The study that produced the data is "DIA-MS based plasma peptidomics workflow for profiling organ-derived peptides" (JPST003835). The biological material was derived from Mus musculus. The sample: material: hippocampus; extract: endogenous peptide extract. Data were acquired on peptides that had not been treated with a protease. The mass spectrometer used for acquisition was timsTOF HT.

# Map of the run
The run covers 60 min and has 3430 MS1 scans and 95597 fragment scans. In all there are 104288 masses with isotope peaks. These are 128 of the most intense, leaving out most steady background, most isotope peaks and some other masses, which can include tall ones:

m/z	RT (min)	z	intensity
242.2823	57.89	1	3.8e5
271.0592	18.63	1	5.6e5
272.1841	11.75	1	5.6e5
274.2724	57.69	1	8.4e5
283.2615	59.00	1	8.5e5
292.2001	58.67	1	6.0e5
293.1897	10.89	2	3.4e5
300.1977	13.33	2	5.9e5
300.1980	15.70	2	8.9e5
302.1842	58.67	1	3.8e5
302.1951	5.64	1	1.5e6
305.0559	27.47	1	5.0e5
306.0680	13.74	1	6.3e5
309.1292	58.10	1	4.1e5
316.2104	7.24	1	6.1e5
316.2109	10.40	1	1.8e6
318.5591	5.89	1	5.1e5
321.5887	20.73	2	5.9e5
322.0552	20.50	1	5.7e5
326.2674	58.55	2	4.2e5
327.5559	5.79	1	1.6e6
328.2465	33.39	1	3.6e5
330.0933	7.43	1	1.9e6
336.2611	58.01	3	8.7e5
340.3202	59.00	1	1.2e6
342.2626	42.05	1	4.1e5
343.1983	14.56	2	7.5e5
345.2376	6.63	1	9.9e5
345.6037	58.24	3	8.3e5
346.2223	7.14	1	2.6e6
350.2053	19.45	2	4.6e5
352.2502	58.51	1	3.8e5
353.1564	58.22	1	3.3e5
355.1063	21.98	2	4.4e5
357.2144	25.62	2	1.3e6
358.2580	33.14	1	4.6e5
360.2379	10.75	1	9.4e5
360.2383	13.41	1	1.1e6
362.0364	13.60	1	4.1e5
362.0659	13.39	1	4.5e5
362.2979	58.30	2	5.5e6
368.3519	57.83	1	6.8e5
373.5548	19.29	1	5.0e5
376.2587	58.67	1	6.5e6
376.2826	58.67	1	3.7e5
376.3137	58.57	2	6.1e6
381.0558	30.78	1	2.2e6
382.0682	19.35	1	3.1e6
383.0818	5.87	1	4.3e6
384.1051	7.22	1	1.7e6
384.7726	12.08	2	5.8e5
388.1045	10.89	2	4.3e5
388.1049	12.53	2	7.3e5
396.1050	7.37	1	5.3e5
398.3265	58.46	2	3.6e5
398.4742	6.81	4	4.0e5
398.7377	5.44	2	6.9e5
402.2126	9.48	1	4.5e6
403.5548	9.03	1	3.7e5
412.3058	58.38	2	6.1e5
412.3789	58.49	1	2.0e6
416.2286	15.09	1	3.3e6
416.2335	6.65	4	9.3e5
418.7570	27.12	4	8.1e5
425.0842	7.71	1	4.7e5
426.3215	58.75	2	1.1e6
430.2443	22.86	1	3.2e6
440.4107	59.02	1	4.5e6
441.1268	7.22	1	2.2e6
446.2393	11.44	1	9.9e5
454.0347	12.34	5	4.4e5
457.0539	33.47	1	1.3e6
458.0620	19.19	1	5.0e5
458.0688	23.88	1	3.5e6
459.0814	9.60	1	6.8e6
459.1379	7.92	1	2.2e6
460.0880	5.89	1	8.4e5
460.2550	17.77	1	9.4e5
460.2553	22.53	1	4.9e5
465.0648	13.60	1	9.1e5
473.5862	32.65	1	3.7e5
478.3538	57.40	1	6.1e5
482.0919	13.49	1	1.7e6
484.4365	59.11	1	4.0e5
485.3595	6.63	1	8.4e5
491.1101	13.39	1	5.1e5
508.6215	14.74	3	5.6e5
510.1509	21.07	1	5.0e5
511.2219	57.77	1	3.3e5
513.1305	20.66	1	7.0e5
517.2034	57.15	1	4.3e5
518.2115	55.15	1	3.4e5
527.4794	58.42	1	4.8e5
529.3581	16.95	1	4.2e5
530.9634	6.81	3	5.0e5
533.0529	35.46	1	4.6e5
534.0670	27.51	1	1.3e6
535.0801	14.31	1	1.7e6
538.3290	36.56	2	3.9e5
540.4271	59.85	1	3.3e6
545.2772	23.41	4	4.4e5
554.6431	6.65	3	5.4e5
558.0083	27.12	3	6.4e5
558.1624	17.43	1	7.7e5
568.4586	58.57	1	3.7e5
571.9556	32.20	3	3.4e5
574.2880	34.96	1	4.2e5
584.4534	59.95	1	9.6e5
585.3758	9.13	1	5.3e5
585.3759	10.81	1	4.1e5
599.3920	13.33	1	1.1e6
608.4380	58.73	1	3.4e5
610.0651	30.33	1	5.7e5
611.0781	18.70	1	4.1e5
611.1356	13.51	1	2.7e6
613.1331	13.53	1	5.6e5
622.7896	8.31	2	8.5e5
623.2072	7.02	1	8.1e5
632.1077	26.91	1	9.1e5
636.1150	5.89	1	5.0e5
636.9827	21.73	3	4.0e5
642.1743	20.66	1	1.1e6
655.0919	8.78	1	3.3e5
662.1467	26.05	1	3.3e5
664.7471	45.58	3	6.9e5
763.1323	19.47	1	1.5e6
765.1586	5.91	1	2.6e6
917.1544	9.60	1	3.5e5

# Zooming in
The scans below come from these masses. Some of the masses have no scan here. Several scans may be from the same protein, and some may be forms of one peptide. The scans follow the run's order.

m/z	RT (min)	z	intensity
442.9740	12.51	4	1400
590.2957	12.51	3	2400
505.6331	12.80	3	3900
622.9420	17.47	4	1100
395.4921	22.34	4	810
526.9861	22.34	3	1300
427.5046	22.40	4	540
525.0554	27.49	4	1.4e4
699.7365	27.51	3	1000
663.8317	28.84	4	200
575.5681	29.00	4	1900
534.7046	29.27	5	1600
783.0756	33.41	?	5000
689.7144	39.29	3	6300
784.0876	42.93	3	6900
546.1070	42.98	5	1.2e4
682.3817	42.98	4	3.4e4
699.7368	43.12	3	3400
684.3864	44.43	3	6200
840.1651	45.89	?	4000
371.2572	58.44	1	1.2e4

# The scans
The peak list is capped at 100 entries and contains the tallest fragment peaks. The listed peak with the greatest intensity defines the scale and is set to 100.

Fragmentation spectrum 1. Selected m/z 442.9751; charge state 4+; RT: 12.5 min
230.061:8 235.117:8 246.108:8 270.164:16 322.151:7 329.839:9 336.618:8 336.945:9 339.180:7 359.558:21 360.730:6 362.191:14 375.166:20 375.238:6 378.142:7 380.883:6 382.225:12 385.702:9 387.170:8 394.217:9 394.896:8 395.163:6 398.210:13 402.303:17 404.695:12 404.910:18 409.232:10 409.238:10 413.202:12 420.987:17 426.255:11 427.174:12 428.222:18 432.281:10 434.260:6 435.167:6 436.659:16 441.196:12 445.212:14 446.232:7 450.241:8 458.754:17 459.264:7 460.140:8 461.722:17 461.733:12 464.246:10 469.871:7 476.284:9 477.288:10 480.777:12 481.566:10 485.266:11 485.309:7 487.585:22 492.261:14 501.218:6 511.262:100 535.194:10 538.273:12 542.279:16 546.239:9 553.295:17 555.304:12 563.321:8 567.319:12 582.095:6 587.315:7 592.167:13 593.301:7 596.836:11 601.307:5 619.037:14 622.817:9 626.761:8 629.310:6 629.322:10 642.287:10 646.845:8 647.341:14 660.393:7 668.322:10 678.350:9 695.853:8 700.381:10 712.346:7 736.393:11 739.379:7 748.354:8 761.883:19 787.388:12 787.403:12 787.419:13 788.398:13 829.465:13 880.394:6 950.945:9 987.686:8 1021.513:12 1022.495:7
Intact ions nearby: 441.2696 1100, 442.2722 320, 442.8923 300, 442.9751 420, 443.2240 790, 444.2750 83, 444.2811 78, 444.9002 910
Ranked matches:
1. AGFNSTGLPHSHSTTRV	90%
Source protein: Neuroligin-3 (Nlgn3, Q8BYM5)
Fragment matches: y(3) (375.24), y(4) (476.28), y(5) (563.32), y(6) (700.38), y(7) (787.40), y(9) (1021.51), y(9) 2+ (511.26), y(12) 2+ (646.85), b(8) (748.35), y(4)-NH3 (459.26), y(11)-H2O 2+ (587.32)

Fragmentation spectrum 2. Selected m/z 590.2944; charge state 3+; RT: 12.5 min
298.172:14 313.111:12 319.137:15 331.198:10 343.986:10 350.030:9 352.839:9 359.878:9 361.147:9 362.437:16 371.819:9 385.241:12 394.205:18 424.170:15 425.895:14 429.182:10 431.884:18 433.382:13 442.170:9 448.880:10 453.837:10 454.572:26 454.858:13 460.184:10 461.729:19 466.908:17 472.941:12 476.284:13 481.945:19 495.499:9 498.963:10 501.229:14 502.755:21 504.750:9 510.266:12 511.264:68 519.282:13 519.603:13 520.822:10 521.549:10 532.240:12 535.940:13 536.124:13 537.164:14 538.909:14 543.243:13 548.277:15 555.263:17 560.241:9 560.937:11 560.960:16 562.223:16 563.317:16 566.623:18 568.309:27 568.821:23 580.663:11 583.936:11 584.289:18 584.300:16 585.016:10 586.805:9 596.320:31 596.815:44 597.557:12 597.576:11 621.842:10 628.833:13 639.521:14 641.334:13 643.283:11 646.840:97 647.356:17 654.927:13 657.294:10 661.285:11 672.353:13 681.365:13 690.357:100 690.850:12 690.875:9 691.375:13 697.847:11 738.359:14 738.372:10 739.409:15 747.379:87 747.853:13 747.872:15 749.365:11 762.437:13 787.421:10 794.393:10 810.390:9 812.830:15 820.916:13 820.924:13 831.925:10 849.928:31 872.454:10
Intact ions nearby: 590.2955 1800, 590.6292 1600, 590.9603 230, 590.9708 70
Same neutral mass as scan 1, in a different charge state and at about the same time. Shared peaks include scan 1's y(4), y(5), y(9) 2+ and y(12) 2+.
Ranked matches:
1. AGFNSTGLPHSHSTTRV	99%
Source protein: Neuroligin-3 (Nlgn3, Q8BYM5)
Fragment matches: y(4) (476.28), y(5) (563.32), y(7) 2+ (394.21), y(9) 2+ (511.26), y(11) 2+ (596.32), y(12) 2+ (646.84), y(13) 2+ (690.36), y(14) 2+ (747.38), y(15) 2+ (820.92), y(9)-NH3 2+ (502.76), y(14)-H2O 2+ (738.37), b(5)-NH3 (460.18), prec-H2O 3+ (584.29)

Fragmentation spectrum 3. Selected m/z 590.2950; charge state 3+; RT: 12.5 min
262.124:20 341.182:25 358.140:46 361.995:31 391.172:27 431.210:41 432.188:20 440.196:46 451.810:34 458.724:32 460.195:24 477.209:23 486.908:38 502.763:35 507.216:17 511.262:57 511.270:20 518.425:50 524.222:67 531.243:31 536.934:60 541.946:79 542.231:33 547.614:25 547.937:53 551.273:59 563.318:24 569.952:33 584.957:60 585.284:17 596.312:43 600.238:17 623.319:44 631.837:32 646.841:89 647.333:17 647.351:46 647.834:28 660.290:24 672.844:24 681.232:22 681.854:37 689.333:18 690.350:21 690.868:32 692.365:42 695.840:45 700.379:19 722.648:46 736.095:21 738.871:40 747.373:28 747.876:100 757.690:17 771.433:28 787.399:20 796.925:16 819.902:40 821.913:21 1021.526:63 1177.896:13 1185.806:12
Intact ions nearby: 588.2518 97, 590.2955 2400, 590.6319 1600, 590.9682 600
The same precursor as scan 2 and at about the same time. The peaks in common include that scan's y(5), y(9) 2+, y(11) 2+, y(12) 2+, y(13) 2+ and y(14) 2+.
Ranked matches:
1. AGFNSTGLPHSHSTTRV	99%
Source protein: Neuroligin-3 (Nlgn3, Q8BYM5)
Fragment matches: y(5) (563.32), y(6) (700.38), y(7) (787.40), y(9) (1021.53), y(9) 2+ (511.26), y(11) 2+ (596.31), y(12) 2+ (646.84), y(13) 2+ (690.35), y(14) 2+ (747.37), b(5) (477.21), y(13)-NH3 2+ (681.85), y(14)-NH3 2+ (738.87)

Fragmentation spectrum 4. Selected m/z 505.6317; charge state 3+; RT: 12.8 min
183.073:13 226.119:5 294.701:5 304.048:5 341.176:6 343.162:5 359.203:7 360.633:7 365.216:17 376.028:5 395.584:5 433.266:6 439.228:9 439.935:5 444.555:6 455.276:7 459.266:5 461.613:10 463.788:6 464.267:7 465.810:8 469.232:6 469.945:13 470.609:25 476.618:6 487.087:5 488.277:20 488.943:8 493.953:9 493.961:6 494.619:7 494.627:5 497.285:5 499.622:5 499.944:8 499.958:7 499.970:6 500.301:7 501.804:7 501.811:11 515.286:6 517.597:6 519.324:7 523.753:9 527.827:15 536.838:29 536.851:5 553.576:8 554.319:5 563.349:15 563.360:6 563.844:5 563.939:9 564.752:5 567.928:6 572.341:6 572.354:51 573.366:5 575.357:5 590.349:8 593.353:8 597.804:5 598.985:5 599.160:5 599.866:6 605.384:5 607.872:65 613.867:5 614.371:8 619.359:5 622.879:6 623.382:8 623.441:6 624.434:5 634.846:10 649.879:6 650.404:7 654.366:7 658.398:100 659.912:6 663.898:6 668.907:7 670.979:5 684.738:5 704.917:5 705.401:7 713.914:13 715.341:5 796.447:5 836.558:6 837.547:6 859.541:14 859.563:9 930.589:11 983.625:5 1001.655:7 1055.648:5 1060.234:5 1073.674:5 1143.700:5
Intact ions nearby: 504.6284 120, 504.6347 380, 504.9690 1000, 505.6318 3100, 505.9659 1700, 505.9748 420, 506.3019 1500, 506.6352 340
Ranked matches:
1. AQTAAAAAPRIKKFA	99%
Source protein: Succinate dehydrogenase [ubiquinone] iron-sulfur subunit, mitochondrial (Sdhb, Q9CQA3)
Fragment matches: y(3) (365.22), y(8) (930.59), y(10) 2+ (536.84), y(11) (1143.70), y(11) 2+ (572.35), y(12) 2+ (607.87), y(13) 2+ (658.40), y(11)-NH3 2+ (563.84), y(13)-NH3 2+ (649.88), y(14)-NH3 2+ (713.91), prec-NH3 3+ (499.96)

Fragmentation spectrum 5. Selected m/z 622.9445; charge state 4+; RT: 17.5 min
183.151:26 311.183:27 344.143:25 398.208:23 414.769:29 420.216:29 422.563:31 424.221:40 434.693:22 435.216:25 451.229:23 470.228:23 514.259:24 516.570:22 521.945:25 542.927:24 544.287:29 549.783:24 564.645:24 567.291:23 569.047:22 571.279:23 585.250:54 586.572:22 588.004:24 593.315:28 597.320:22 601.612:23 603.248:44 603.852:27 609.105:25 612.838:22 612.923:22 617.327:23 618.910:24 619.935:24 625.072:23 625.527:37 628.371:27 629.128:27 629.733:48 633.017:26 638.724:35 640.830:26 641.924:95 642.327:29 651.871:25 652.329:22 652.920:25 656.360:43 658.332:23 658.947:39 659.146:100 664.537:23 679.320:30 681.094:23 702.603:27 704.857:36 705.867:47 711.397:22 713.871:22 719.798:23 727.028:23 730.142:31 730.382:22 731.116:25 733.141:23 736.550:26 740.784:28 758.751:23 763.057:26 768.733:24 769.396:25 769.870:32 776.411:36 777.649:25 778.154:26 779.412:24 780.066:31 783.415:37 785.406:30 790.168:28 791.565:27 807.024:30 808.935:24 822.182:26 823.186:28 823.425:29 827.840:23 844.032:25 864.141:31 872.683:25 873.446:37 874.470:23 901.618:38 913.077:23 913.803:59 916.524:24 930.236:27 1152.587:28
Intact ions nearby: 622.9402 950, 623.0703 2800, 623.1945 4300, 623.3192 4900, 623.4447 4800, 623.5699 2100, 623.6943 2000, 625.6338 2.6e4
Ranked matches: none found

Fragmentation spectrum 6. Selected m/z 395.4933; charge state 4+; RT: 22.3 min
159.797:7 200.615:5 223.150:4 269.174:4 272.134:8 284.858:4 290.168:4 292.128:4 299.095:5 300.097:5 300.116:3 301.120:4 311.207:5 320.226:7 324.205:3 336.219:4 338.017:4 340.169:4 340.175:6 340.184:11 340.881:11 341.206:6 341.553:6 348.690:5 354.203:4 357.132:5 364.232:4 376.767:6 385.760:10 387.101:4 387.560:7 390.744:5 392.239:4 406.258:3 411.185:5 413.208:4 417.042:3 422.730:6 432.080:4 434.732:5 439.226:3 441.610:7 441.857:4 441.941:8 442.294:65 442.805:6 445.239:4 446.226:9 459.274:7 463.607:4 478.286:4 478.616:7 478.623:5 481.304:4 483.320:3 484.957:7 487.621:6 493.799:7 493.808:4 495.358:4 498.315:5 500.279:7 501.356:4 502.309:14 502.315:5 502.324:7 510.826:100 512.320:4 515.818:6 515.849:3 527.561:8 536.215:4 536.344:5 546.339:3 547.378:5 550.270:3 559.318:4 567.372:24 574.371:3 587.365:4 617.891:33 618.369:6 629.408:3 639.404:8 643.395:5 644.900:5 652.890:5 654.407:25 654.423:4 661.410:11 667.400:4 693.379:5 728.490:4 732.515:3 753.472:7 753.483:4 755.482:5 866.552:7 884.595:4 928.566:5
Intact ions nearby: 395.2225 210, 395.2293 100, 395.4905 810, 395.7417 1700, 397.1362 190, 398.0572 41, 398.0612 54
Ranked matches:
1. KESTLHLVLRLRGG	99%
Source protein: Ubiquitin-ribosomal protein eS31 fusion protein (Rps27a, P62983) (or a close relative)
Fragment matches: y(6) 2+ (336.22), y(7) 2+ (385.76), y(8) 2+ (442.29), y(9) 2+ (510.83), y(9) 3+ (340.88), y(10) 2+ (567.37), y(11) 2+ (617.89), y(12) 2+ (661.41), b(4) (446.23), b(5) (559.32), b(6) 2+ (348.69), b(9) 3+ (341.21), y(3)-NH3 (272.13), y(6)-NH3 (654.41), y(7)-NH3 (753.47), y(8)-NH3 (866.55), y(12)-NH3 2+ (652.89), b(6)-NH3 2+ (340.18), b(9)-H2O 2+ (502.31), int RLRG (483.32)

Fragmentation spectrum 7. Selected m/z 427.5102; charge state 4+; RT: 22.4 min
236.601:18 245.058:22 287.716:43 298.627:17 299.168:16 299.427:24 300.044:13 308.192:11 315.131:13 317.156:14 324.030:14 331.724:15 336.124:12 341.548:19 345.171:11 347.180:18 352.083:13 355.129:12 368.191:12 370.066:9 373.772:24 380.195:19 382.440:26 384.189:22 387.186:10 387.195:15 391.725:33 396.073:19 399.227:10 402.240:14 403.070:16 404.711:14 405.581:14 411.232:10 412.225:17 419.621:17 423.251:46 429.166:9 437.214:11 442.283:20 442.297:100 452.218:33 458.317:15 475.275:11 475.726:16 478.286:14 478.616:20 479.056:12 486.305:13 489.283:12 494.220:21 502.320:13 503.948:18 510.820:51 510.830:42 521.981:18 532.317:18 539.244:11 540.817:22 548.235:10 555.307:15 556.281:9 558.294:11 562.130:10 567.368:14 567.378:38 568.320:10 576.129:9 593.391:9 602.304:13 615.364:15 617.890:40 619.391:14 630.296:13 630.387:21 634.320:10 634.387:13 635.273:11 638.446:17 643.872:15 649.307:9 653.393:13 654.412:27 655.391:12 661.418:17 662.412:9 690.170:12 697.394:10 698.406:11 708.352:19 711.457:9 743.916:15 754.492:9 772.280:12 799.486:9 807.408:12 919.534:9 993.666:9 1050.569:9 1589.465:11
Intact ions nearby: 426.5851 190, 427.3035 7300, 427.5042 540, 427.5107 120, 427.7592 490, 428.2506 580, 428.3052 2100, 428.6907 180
Against scan 6, this peptide measures about 128.07 Da heavier. Shared peaks include scan 6's y(8) 2+, y(9) 2+, y(10) 2+, y(11) 2+ and y(12) 2+.
Ranked matches:
1. QKESTLHLVLRLRGG	90%
Source protein: Ubiquitin-ribosomal protein eS31 fusion protein (Rps27a, P62983) (or a close relative)
Fragment matches: y(4) (402.24), y(8) 2+ (442.30), y(9) 2+ (510.83), y(10) 2+ (567.37), y(11) 2+ (617.89), y(12) 2+ (661.42), b(11) 2+ (653.39), y(6)-NH3 (654.41), y(9)-NH3 2+ (502.32), b(3)-H2O (368.19), b(5)-H2O (556.28), b(7)-NH3 (807.41), prec-NH3 4+ (423.25)

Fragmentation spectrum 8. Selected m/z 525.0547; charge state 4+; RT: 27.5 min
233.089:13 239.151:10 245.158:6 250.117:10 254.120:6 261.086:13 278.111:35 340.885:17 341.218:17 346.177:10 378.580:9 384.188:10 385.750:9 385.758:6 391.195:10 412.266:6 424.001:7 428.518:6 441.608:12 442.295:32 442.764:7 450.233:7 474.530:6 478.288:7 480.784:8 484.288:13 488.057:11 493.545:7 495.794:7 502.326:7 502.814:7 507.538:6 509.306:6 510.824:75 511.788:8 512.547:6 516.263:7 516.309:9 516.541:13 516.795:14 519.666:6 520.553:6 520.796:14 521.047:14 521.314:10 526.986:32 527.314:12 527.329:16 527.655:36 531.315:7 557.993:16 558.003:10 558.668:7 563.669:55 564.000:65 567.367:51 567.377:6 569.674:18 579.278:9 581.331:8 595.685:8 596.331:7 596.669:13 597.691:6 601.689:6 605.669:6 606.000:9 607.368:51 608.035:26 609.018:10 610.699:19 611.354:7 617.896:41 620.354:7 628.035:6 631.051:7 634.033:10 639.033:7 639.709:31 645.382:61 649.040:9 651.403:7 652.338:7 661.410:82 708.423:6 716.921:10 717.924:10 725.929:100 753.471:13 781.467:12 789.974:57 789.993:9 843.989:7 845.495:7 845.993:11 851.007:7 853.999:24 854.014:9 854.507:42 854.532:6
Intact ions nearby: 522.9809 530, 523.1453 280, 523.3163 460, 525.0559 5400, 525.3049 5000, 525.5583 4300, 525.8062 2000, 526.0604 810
Compared with scan 7, the neutral mass is about 390.18 Da heavier. Shared peaks include scan 7's y(8) 2+, y(9) 2+, y(10) 2+, y(11) 2+ and y(12) 2+.
Ranked matches:
1. YNIQKESTLHLVLRLRGG	99%
Source protein: Ubiquitin-ribosomal protein eS31 fusion protein (Rps27a, P62983) (or a close relative)
Fragment matches: y(7) 2+ (385.75), y(8) 2+ (442.30), y(9) 2+ (510.82), y(9) 3+ (340.89), y(10) 2+ (567.37), y(10) 3+ (378.58), y(11) 2+ (617.90), y(11) 3+ (412.27), y(12) 2+ (661.41), y(13) 2+ (725.93), y(13) 3+ (484.29), y(14) 2+ (789.97), y(14) 3+ (526.99), y(15) 2+ (854.00), y(15) 3+ (569.67), y(16) 3+ (607.37), y(17) 3+ (645.38), b(2) (278.11), b(3) (391.20), y(7)-NH3 (753.47), y(13)-H2O 2+ (716.92), y(14)-NH3 2+ (781.47), y(15)-NH3 2+ (845.50), b(2)-NH3 (261.09), a(2) (250.12), prec-H2O 4+ (520.55), prec-NH3 4+ (520.80), y(9) 3+ iso1 (341.22), prec-NH3 4+ iso1 (521.05), y(15)-NH3 2+ iso1 (845.99), y(15) 2+ iso1 (854.51)

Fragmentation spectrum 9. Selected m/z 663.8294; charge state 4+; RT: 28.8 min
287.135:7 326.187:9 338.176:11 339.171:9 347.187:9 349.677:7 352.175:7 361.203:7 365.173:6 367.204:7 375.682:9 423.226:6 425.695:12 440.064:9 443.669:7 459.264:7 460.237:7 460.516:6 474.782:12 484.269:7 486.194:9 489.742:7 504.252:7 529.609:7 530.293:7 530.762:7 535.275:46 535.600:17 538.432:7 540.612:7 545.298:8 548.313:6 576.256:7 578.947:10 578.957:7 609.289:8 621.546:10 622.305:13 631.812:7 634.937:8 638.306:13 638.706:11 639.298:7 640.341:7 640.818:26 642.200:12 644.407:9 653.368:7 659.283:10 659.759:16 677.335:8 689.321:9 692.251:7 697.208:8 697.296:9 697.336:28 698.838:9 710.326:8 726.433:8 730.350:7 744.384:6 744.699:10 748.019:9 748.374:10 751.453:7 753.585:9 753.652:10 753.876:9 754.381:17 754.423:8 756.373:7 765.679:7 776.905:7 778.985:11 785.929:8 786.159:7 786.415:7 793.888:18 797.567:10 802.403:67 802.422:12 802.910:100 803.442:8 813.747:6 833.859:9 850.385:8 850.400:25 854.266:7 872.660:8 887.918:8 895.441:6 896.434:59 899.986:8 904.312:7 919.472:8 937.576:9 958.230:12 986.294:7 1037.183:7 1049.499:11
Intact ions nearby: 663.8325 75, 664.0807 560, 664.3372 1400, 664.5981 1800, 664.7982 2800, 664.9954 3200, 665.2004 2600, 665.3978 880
Ranked matches:
1. EKQAQYLGMPINGPFKPDHYRY	99%
Source protein: Adenosylhomocysteinase (Ahcy, P50247)
Fragment matches: y(4) (638.31), y(6) (850.39), y(6) 2+ (425.70), y(7) 2+ (489.74), y(11) 2+ (697.34), y(12) 2+ (753.88), y(13) 2+ (802.40), y(13) 3+ (535.28), y(14) 3+ (578.96), y(15) 2+ (896.43), y(19) 3+ (756.37), b(9) (1049.50), y(13)-NH3 2+ (793.89), y(15)-NH3 2+ (887.92), b(6)-H2O (730.35), y(13) 2+ iso1 (802.91)

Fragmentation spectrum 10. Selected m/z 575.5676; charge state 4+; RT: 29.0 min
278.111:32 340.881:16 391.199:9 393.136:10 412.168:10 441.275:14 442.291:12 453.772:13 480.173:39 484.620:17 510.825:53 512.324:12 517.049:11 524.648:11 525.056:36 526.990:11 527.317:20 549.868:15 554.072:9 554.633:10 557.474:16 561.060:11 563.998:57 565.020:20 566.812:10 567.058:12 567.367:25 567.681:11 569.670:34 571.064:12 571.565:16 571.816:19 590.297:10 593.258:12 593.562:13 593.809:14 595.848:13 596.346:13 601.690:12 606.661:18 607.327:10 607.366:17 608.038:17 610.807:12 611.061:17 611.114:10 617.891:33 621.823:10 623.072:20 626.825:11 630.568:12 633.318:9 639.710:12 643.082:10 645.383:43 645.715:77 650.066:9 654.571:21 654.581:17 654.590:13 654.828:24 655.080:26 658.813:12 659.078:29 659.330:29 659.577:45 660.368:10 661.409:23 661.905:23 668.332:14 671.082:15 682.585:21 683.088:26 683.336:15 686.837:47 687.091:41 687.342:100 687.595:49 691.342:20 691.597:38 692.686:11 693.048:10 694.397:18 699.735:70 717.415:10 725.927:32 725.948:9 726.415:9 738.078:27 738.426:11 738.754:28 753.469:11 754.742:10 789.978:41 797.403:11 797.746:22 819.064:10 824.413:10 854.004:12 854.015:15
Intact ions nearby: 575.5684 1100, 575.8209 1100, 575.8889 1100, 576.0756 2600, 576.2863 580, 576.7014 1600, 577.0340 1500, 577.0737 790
Against scan 8, this peptide measures about 202.05 Da heavier. Recurring here: scan 8's y(12) 2+, y(13) 2+, y(14) 2+, y(14) 3+, y(15) 2+, y(15) 3+, y(16) 3+ and y(17) 3+. Shifted by that mass: scan 8's b(2) to 480.17 (b(4) here), b(3) to 593.26 (b(5) here).
Ranked matches:
1. SDYNIQKESTLHLVLRLRGG	99%
Source protein: Ubiquitin-ribosomal protein eS31 fusion protein (Rps27a, P62983) (or a close relative)
Fragment matches: y(8) 2+ (442.29), y(9) 2+ (510.83), y(9) 3+ (340.88), y(10) 2+ (567.37), y(11) 2+ (617.89), y(12) 2+ (661.41), y(12) 3+ (441.28), y(13) 2+ (725.93), y(14) 2+ (789.98), y(14) 3+ (526.99), y(15) 2+ (854.00), y(15) 3+ (569.67), y(16) 3+ (607.37), y(17) 3+ (645.38), y(18) 3+ (699.74), y(18) 4+ (525.06), y(19) 3+ (738.08), b(4) (480.17), b(5) (593.26), y(7)-NH3 (753.47), y(13)-NH3 2+ (717.42), prec-H2O 4+ (571.06), int YNI (391.20), y(17) 3+ iso1 (645.72), y(12) 2+ iso1 (661.91)

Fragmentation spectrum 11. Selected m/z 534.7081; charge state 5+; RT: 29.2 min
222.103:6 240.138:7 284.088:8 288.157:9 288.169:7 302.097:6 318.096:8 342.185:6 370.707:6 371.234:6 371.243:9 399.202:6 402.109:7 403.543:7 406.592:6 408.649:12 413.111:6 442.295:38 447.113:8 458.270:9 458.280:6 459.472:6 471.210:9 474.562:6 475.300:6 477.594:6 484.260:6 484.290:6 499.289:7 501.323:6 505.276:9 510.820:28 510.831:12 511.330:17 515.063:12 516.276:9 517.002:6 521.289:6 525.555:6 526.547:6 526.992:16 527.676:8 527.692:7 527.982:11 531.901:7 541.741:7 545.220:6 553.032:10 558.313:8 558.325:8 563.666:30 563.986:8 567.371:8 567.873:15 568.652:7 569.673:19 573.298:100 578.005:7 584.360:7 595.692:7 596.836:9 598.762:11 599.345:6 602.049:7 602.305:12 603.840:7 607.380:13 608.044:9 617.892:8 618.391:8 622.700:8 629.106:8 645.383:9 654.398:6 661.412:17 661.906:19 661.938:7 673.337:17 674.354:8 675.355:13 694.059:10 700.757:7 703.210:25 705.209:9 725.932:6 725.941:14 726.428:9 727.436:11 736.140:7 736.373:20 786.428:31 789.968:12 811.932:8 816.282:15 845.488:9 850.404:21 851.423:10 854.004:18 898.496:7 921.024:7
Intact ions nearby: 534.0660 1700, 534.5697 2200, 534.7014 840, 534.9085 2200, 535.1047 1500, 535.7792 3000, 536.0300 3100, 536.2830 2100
Compared with scan 10, this peptide measures about 370.26 Da heavier. Recurring here: that scan's y(11) 2+, y(12) 2+, y(13) 2+, y(14) 2+, y(14) 3+, y(15) 2+, y(15) 3+ and y(17) 3+.
Ranked matches:
1. RTLSDYNIQKESTLHLVLRLRGG	90%
Source protein: Ubiquitin-ribosomal protein eS31 fusion protein (Rps27a, P62983) (or a close relative)
Fragment matches: y(8) 2+ (442.30), y(9) 2+ (510.82), y(10) 2+ (567.37), y(11) 2+ (617.89), y(12) 2+ (661.41), y(13) 2+ (725.93), y(13) 3+ (484.29), y(14) 2+ (789.97), y(14) 3+ (526.99), y(15) 2+ (854.00), y(15) 3+ (569.67), y(17) 3+ (645.38), b(3) (371.24), b(4) (458.27), b(5) (573.30), b(6) (736.37), b(7) (850.40), y(6)-NH3 (654.40), y(15)-NH3 2+ (845.49), int IQKE (499.29), y(11) 2+ iso1 (618.39), y(13) 2+ iso1 (726.43)

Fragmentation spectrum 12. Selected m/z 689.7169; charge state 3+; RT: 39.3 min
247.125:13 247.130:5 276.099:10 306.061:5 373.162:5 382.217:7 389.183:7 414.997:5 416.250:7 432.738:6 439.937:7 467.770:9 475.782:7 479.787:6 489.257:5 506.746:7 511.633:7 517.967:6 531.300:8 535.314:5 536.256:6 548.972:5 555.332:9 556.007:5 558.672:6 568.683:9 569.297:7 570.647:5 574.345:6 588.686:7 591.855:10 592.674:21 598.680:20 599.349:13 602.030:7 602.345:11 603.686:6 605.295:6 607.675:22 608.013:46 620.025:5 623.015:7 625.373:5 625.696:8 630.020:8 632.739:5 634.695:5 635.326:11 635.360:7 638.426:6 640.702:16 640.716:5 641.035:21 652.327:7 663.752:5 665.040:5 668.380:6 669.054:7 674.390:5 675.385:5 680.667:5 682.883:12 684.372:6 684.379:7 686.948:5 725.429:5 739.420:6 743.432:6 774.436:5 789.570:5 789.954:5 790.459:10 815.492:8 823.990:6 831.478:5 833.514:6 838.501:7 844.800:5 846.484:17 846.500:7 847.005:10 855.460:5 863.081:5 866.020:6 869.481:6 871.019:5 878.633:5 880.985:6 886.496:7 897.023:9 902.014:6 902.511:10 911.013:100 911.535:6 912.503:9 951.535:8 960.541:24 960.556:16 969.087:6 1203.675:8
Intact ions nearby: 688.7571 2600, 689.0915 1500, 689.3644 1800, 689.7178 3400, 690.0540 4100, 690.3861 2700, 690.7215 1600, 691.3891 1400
Ranked matches:
1. M(+15.99)QIFVKTLTGKTITLEVE	99%
Source protein: Ubiquitin-ribosomal protein eS31 fusion protein (Rps27a, P62983) (or a close relative)
Fragment matches: y(2) (247.13), y(4) (489.26), y(11) (1203.68), y(11) 2+ (602.35), y(17) 2+ (960.56), y(17) 3+ (640.70), b(2) (276.10), b(3) (389.18), b(4) (536.26), b(5) (635.33), b(6) 2+ (382.22), b(7) 2+ (432.74), b(12) 2+ (682.88), b(13) 2+ (739.42), b(14) 2+ (789.95), b(15) 2+ (846.48), b(16) 2+ (911.01), b(17) 2+ (960.54), y(15)-NH3 2+ (831.48), b(16)-H2O 2+ (902.01), b(16)-NH3 2+ (902.51), b(17)-H2O 2+ (951.54), y(17) 3+ iso1 (641.04), b(14) 2+ iso1 (790.46)

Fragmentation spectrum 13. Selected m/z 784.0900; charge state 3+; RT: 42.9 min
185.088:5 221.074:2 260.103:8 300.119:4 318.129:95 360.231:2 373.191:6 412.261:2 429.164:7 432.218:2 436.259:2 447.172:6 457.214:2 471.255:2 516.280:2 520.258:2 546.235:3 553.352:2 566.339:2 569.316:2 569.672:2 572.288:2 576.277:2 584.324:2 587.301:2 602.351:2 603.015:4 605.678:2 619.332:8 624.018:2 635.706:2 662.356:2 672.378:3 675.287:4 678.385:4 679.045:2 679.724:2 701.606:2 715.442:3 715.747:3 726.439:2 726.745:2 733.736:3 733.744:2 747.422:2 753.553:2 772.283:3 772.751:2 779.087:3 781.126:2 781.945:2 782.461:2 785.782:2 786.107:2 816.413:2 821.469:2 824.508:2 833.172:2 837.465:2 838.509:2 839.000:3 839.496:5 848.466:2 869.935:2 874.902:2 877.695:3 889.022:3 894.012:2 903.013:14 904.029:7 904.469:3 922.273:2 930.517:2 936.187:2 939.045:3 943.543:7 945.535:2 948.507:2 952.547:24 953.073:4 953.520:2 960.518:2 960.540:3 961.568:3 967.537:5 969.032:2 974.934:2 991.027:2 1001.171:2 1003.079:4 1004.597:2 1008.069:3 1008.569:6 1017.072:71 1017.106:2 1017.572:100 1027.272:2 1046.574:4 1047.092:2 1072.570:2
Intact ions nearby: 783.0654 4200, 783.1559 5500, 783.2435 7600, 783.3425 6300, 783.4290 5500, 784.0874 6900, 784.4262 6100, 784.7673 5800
Ranked matches:
1. MQIFVKTLTGKTITLEVEPSD	99%
Source protein: Ubiquitin-ribosomal protein eS31 fusion protein (Rps27a, P62983) (or a close relative)
Fragment matches: y(2) (221.07), y(3) (318.13), y(4) (447.17), y(5) (546.24), y(6) (675.29), b(2) (260.10), b(3) (373.19), b(4) (520.26), b(5) (619.33), b(6) (747.42), b(7) (848.47), b(8) (961.57), b(14) 2+ (781.95), b(15) 2+ (838.51), b(16) 2+ (903.01), b(17) 2+ (952.55), b(18) 2+ (1017.07), y(3)-H2O (300.12), y(4)-H2O (429.16), b(8)-H2O (943.54), b(16)-H2O 2+ (894.01), b(18)-H2O 2+ (1008.07), b(18)-NH3 2+ (1008.57), b(18) 2+ iso1 (1017.57)

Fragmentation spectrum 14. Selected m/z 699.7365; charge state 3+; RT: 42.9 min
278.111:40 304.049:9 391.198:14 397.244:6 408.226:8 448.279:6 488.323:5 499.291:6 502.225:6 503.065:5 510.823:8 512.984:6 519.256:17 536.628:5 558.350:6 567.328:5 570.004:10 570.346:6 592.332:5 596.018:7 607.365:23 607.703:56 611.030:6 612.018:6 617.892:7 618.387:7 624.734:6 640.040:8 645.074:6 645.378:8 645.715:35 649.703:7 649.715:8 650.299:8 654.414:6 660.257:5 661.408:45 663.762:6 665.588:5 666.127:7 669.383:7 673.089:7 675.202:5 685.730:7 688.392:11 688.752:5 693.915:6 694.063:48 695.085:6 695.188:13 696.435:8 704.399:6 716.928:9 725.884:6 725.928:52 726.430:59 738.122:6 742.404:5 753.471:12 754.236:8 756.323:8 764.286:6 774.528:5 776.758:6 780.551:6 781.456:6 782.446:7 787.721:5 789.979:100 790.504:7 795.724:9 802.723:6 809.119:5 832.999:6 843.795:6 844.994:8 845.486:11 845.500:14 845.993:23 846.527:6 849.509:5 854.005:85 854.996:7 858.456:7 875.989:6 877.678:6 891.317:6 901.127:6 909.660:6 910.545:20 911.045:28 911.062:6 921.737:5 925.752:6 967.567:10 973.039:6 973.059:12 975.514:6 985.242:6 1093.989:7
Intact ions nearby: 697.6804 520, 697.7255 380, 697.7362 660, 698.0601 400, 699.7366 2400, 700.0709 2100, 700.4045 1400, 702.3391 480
The same neutral mass as scan 8, in a different charge state, but 15 min later. The peaks in common include that scan's y(9) 2+, y(11) 2+, y(12) 2+, y(13) 2+, y(14) 2+, y(15) 2+, y(16) 3+ and y(17) 3+.
Ranked matches:
1. YNIQKESTLHLVLRLRGG	99%
Source protein: Ubiquitin-ribosomal protein eS31 fusion protein (Rps27a, P62983) (or a close relative)
Fragment matches: y(5) (558.35), y(9) 2+ (510.82), y(11) 2+ (617.89), y(12) 2+ (661.41), y(13) 2+ (725.93), y(14) 2+ (789.98), y(15) 2+ (854.01), y(16) 2+ (910.55), y(16) 3+ (607.37), y(17) 2+ (967.57), y(17) 3+ (645.38), b(2) (278.11), b(3) (391.20), b(4) (519.26), y(7)-NH3 (753.47), y(13)-H2O 2+ (716.93), y(14)-NH3 2+ (781.46), y(15)-H2O 2+ (844.99), y(15)-NH3 2+ (845.49), b(4)-NH3 (502.23), prec-NH3 3+ (694.06), int IQKE (499.29), y(13) 2+ iso1 (726.43), y(15)-H2O 2+ iso1 (845.50), y(16) 2+ iso1 (911.05)

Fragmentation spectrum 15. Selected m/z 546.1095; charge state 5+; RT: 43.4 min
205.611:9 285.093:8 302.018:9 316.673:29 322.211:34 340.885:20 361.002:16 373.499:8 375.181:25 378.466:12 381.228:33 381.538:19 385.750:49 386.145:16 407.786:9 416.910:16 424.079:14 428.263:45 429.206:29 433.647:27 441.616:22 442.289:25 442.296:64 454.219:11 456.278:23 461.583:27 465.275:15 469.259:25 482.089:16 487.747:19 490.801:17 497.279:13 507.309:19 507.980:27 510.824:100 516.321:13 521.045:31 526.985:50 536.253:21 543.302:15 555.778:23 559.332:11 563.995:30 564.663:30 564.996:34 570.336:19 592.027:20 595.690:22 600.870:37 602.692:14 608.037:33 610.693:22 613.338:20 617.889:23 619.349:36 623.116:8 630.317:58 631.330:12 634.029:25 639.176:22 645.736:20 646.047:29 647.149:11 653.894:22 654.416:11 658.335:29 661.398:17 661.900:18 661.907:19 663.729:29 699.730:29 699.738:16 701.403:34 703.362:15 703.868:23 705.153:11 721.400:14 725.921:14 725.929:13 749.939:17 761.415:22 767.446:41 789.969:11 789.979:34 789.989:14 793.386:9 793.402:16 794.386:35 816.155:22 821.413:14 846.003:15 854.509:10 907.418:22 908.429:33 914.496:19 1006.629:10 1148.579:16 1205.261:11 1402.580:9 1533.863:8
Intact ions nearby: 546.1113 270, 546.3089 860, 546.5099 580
Relative to scan 11, this peptide measures about 57.01 Da heavier. Shared peaks include scan 11's y(8) 2+, y(9) 2+, y(11) 2+, y(12) 2+, y(13) 2+, y(14) 2+ and y(14) 3+. Shifted by that mass: scan 11's b(5) to 630.32 (b(6) here), b(6) to 793.39 (b(7) here), b(7) to 907.42 (b(8) here).
Ranked matches:
1. GRTLSDYNIQKESTLHLVLRLRGG	90%
Source protein: Ubiquitin-ribosomal protein eS31 fusion protein (Rps27a, P62983) (or a close relative)
Fragment matches: y(7) 2+ (385.75), y(8) 2+ (442.30), y(9) 2+ (510.82), y(9) 3+ (340.89), y(11) 2+ (617.89), y(12) 2+ (661.40), y(13) 2+ (725.93), y(14) 2+ (789.98), y(14) 3+ (526.99), y(18) 3+ (699.74), b(4) (428.26), b(6) (630.32), b(7) (793.39), b(8) (907.42), b(8) 2+ (454.22), b(10) (1148.58), b(12) 2+ (703.36), y(6)-NH3 (654.42), b(5)-H2O (497.28), y(12) 2+ iso1 (661.90), b(12) 2+ iso1 (703.87)

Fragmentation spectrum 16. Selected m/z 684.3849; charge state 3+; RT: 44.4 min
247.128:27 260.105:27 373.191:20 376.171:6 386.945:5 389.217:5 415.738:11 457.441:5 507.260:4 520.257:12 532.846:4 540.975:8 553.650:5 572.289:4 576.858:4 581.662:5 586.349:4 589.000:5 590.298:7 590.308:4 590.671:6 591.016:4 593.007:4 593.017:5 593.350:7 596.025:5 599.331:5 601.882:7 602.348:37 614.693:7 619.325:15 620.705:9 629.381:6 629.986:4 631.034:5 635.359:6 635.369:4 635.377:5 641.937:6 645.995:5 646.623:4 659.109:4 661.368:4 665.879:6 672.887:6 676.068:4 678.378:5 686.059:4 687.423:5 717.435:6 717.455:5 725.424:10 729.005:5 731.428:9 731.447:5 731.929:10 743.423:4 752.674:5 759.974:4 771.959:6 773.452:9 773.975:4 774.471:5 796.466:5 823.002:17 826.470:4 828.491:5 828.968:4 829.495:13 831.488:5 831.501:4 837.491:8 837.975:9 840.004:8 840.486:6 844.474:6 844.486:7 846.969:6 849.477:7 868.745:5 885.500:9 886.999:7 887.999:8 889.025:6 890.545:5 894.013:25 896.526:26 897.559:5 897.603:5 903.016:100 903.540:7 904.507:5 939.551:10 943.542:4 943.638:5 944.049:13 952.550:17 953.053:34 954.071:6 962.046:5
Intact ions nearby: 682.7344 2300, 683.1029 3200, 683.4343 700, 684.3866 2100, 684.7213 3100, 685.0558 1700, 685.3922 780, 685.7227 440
Compared with scan 12, the neutral mass is about 16.00 Da lighter. Shared peaks include that scan's y(2) and y(11) 2+. Moved by the same mass, divided by the ion's charge: that scan's b(2) to 260.11, b(3) to 373.19, b(4) to 520.26, b(5) to 619.33, b(13) 2+ to 731.43.
Ranked matches:
1. MQIFVKTLTGKTITLEVE	99%
Source protein: Ubiquitin-ribosomal protein eS31 fusion protein (Rps27a, P62983) (or a close relative)
Fragment matches: y(2) (247.13), y(3) (376.17), y(5) (590.31), y(11) 2+ (602.35), y(16) 2+ (896.53), b(2) (260.11), b(3) (373.19), b(4) (520.26), b(5) (619.33), b(13) 2+ (731.43), b(16) 2+ (903.02), b(17) 2+ (952.55), y(5)-H2O (572.29), y(11)-H2O 2+ (593.35), y(16)-NH3 2+ (888.00), b(7)-H2O 2+ (415.74), b(8)-H2O (943.54), b(12)-H2O 2+ (665.88), b(14)-NH3 2+ (773.45), b(15)-H2O 2+ (829.50), b(16)-H2O 2+ (894.01), b(17)-NH3 2+ (944.05), prec-H2O 3+ (678.38), int QIF (389.22), b(13) 2+ iso1 (731.93), b(17) 2+ iso1 (953.05)

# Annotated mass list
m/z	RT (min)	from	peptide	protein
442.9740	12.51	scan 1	AGFNSTGLPHSHSTTRV	Nlgn3
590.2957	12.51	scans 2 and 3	AGFNSTGLPHSHSTTRV	Nlgn3
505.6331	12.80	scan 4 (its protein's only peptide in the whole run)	AQTAAAAAPRIKKFA	Sdhb (rests on one peptide)
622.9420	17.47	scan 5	no label	-
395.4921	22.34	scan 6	KESTLHLVLRLRGG	Rps27a (or a close relative)
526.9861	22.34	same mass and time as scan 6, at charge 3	KESTLHLVLRLRGG	Rps27a (or a close relative)
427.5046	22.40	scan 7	QKESTLHLVLRLRGG	Rps27a (or a close relative)
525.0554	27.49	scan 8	YNIQKESTLHLVLRLRGG	Rps27a (or a close relative)
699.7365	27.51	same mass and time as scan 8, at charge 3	YNIQKESTLHLVLRLRGG	Rps27a (or a close relative)
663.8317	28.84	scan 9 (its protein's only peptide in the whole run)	EKQAQYLGMPINGPFKPDHYRY	Ahcy (rests on one peptide)
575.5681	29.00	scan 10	SDYNIQKESTLHLVLRLRGG	Rps27a (or a close relative)
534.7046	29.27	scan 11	RTLSDYNIQKESTLHLVLRLRGG	Rps27a (or a close relative)
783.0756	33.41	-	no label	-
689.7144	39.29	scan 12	M(+15.99)QIFVKTLTGKTITLEVE	Rps27a (or a close relative)
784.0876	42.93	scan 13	MQIFVKTLTGKTITLEVEPSD	Rps27a (or a close relative)
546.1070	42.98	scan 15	GRTLSDYNIQKESTLHLVLRLRGG	Rps27a (or a close relative)
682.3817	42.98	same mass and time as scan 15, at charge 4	GRTLSDYNIQKESTLHLVLRLRGG	Rps27a (or a close relative)
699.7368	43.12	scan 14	YNIQKESTLHLVLRLRGG	Rps27a (or a close relative)
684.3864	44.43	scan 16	MQIFVKTLTGKTITLEVE	Rps27a (or a close relative)
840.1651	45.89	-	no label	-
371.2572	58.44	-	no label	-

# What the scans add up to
- Scans 6, 7, 8, 10, 11, 12, 13, 14, 15 and 16: 8 peptides of Ubiquitin-ribosomal protein eS31 fusion protein (Rps27a, P62983). These scans cover residues 1-21 and 53-76 of its 156 residues. Each could also come from a close relative.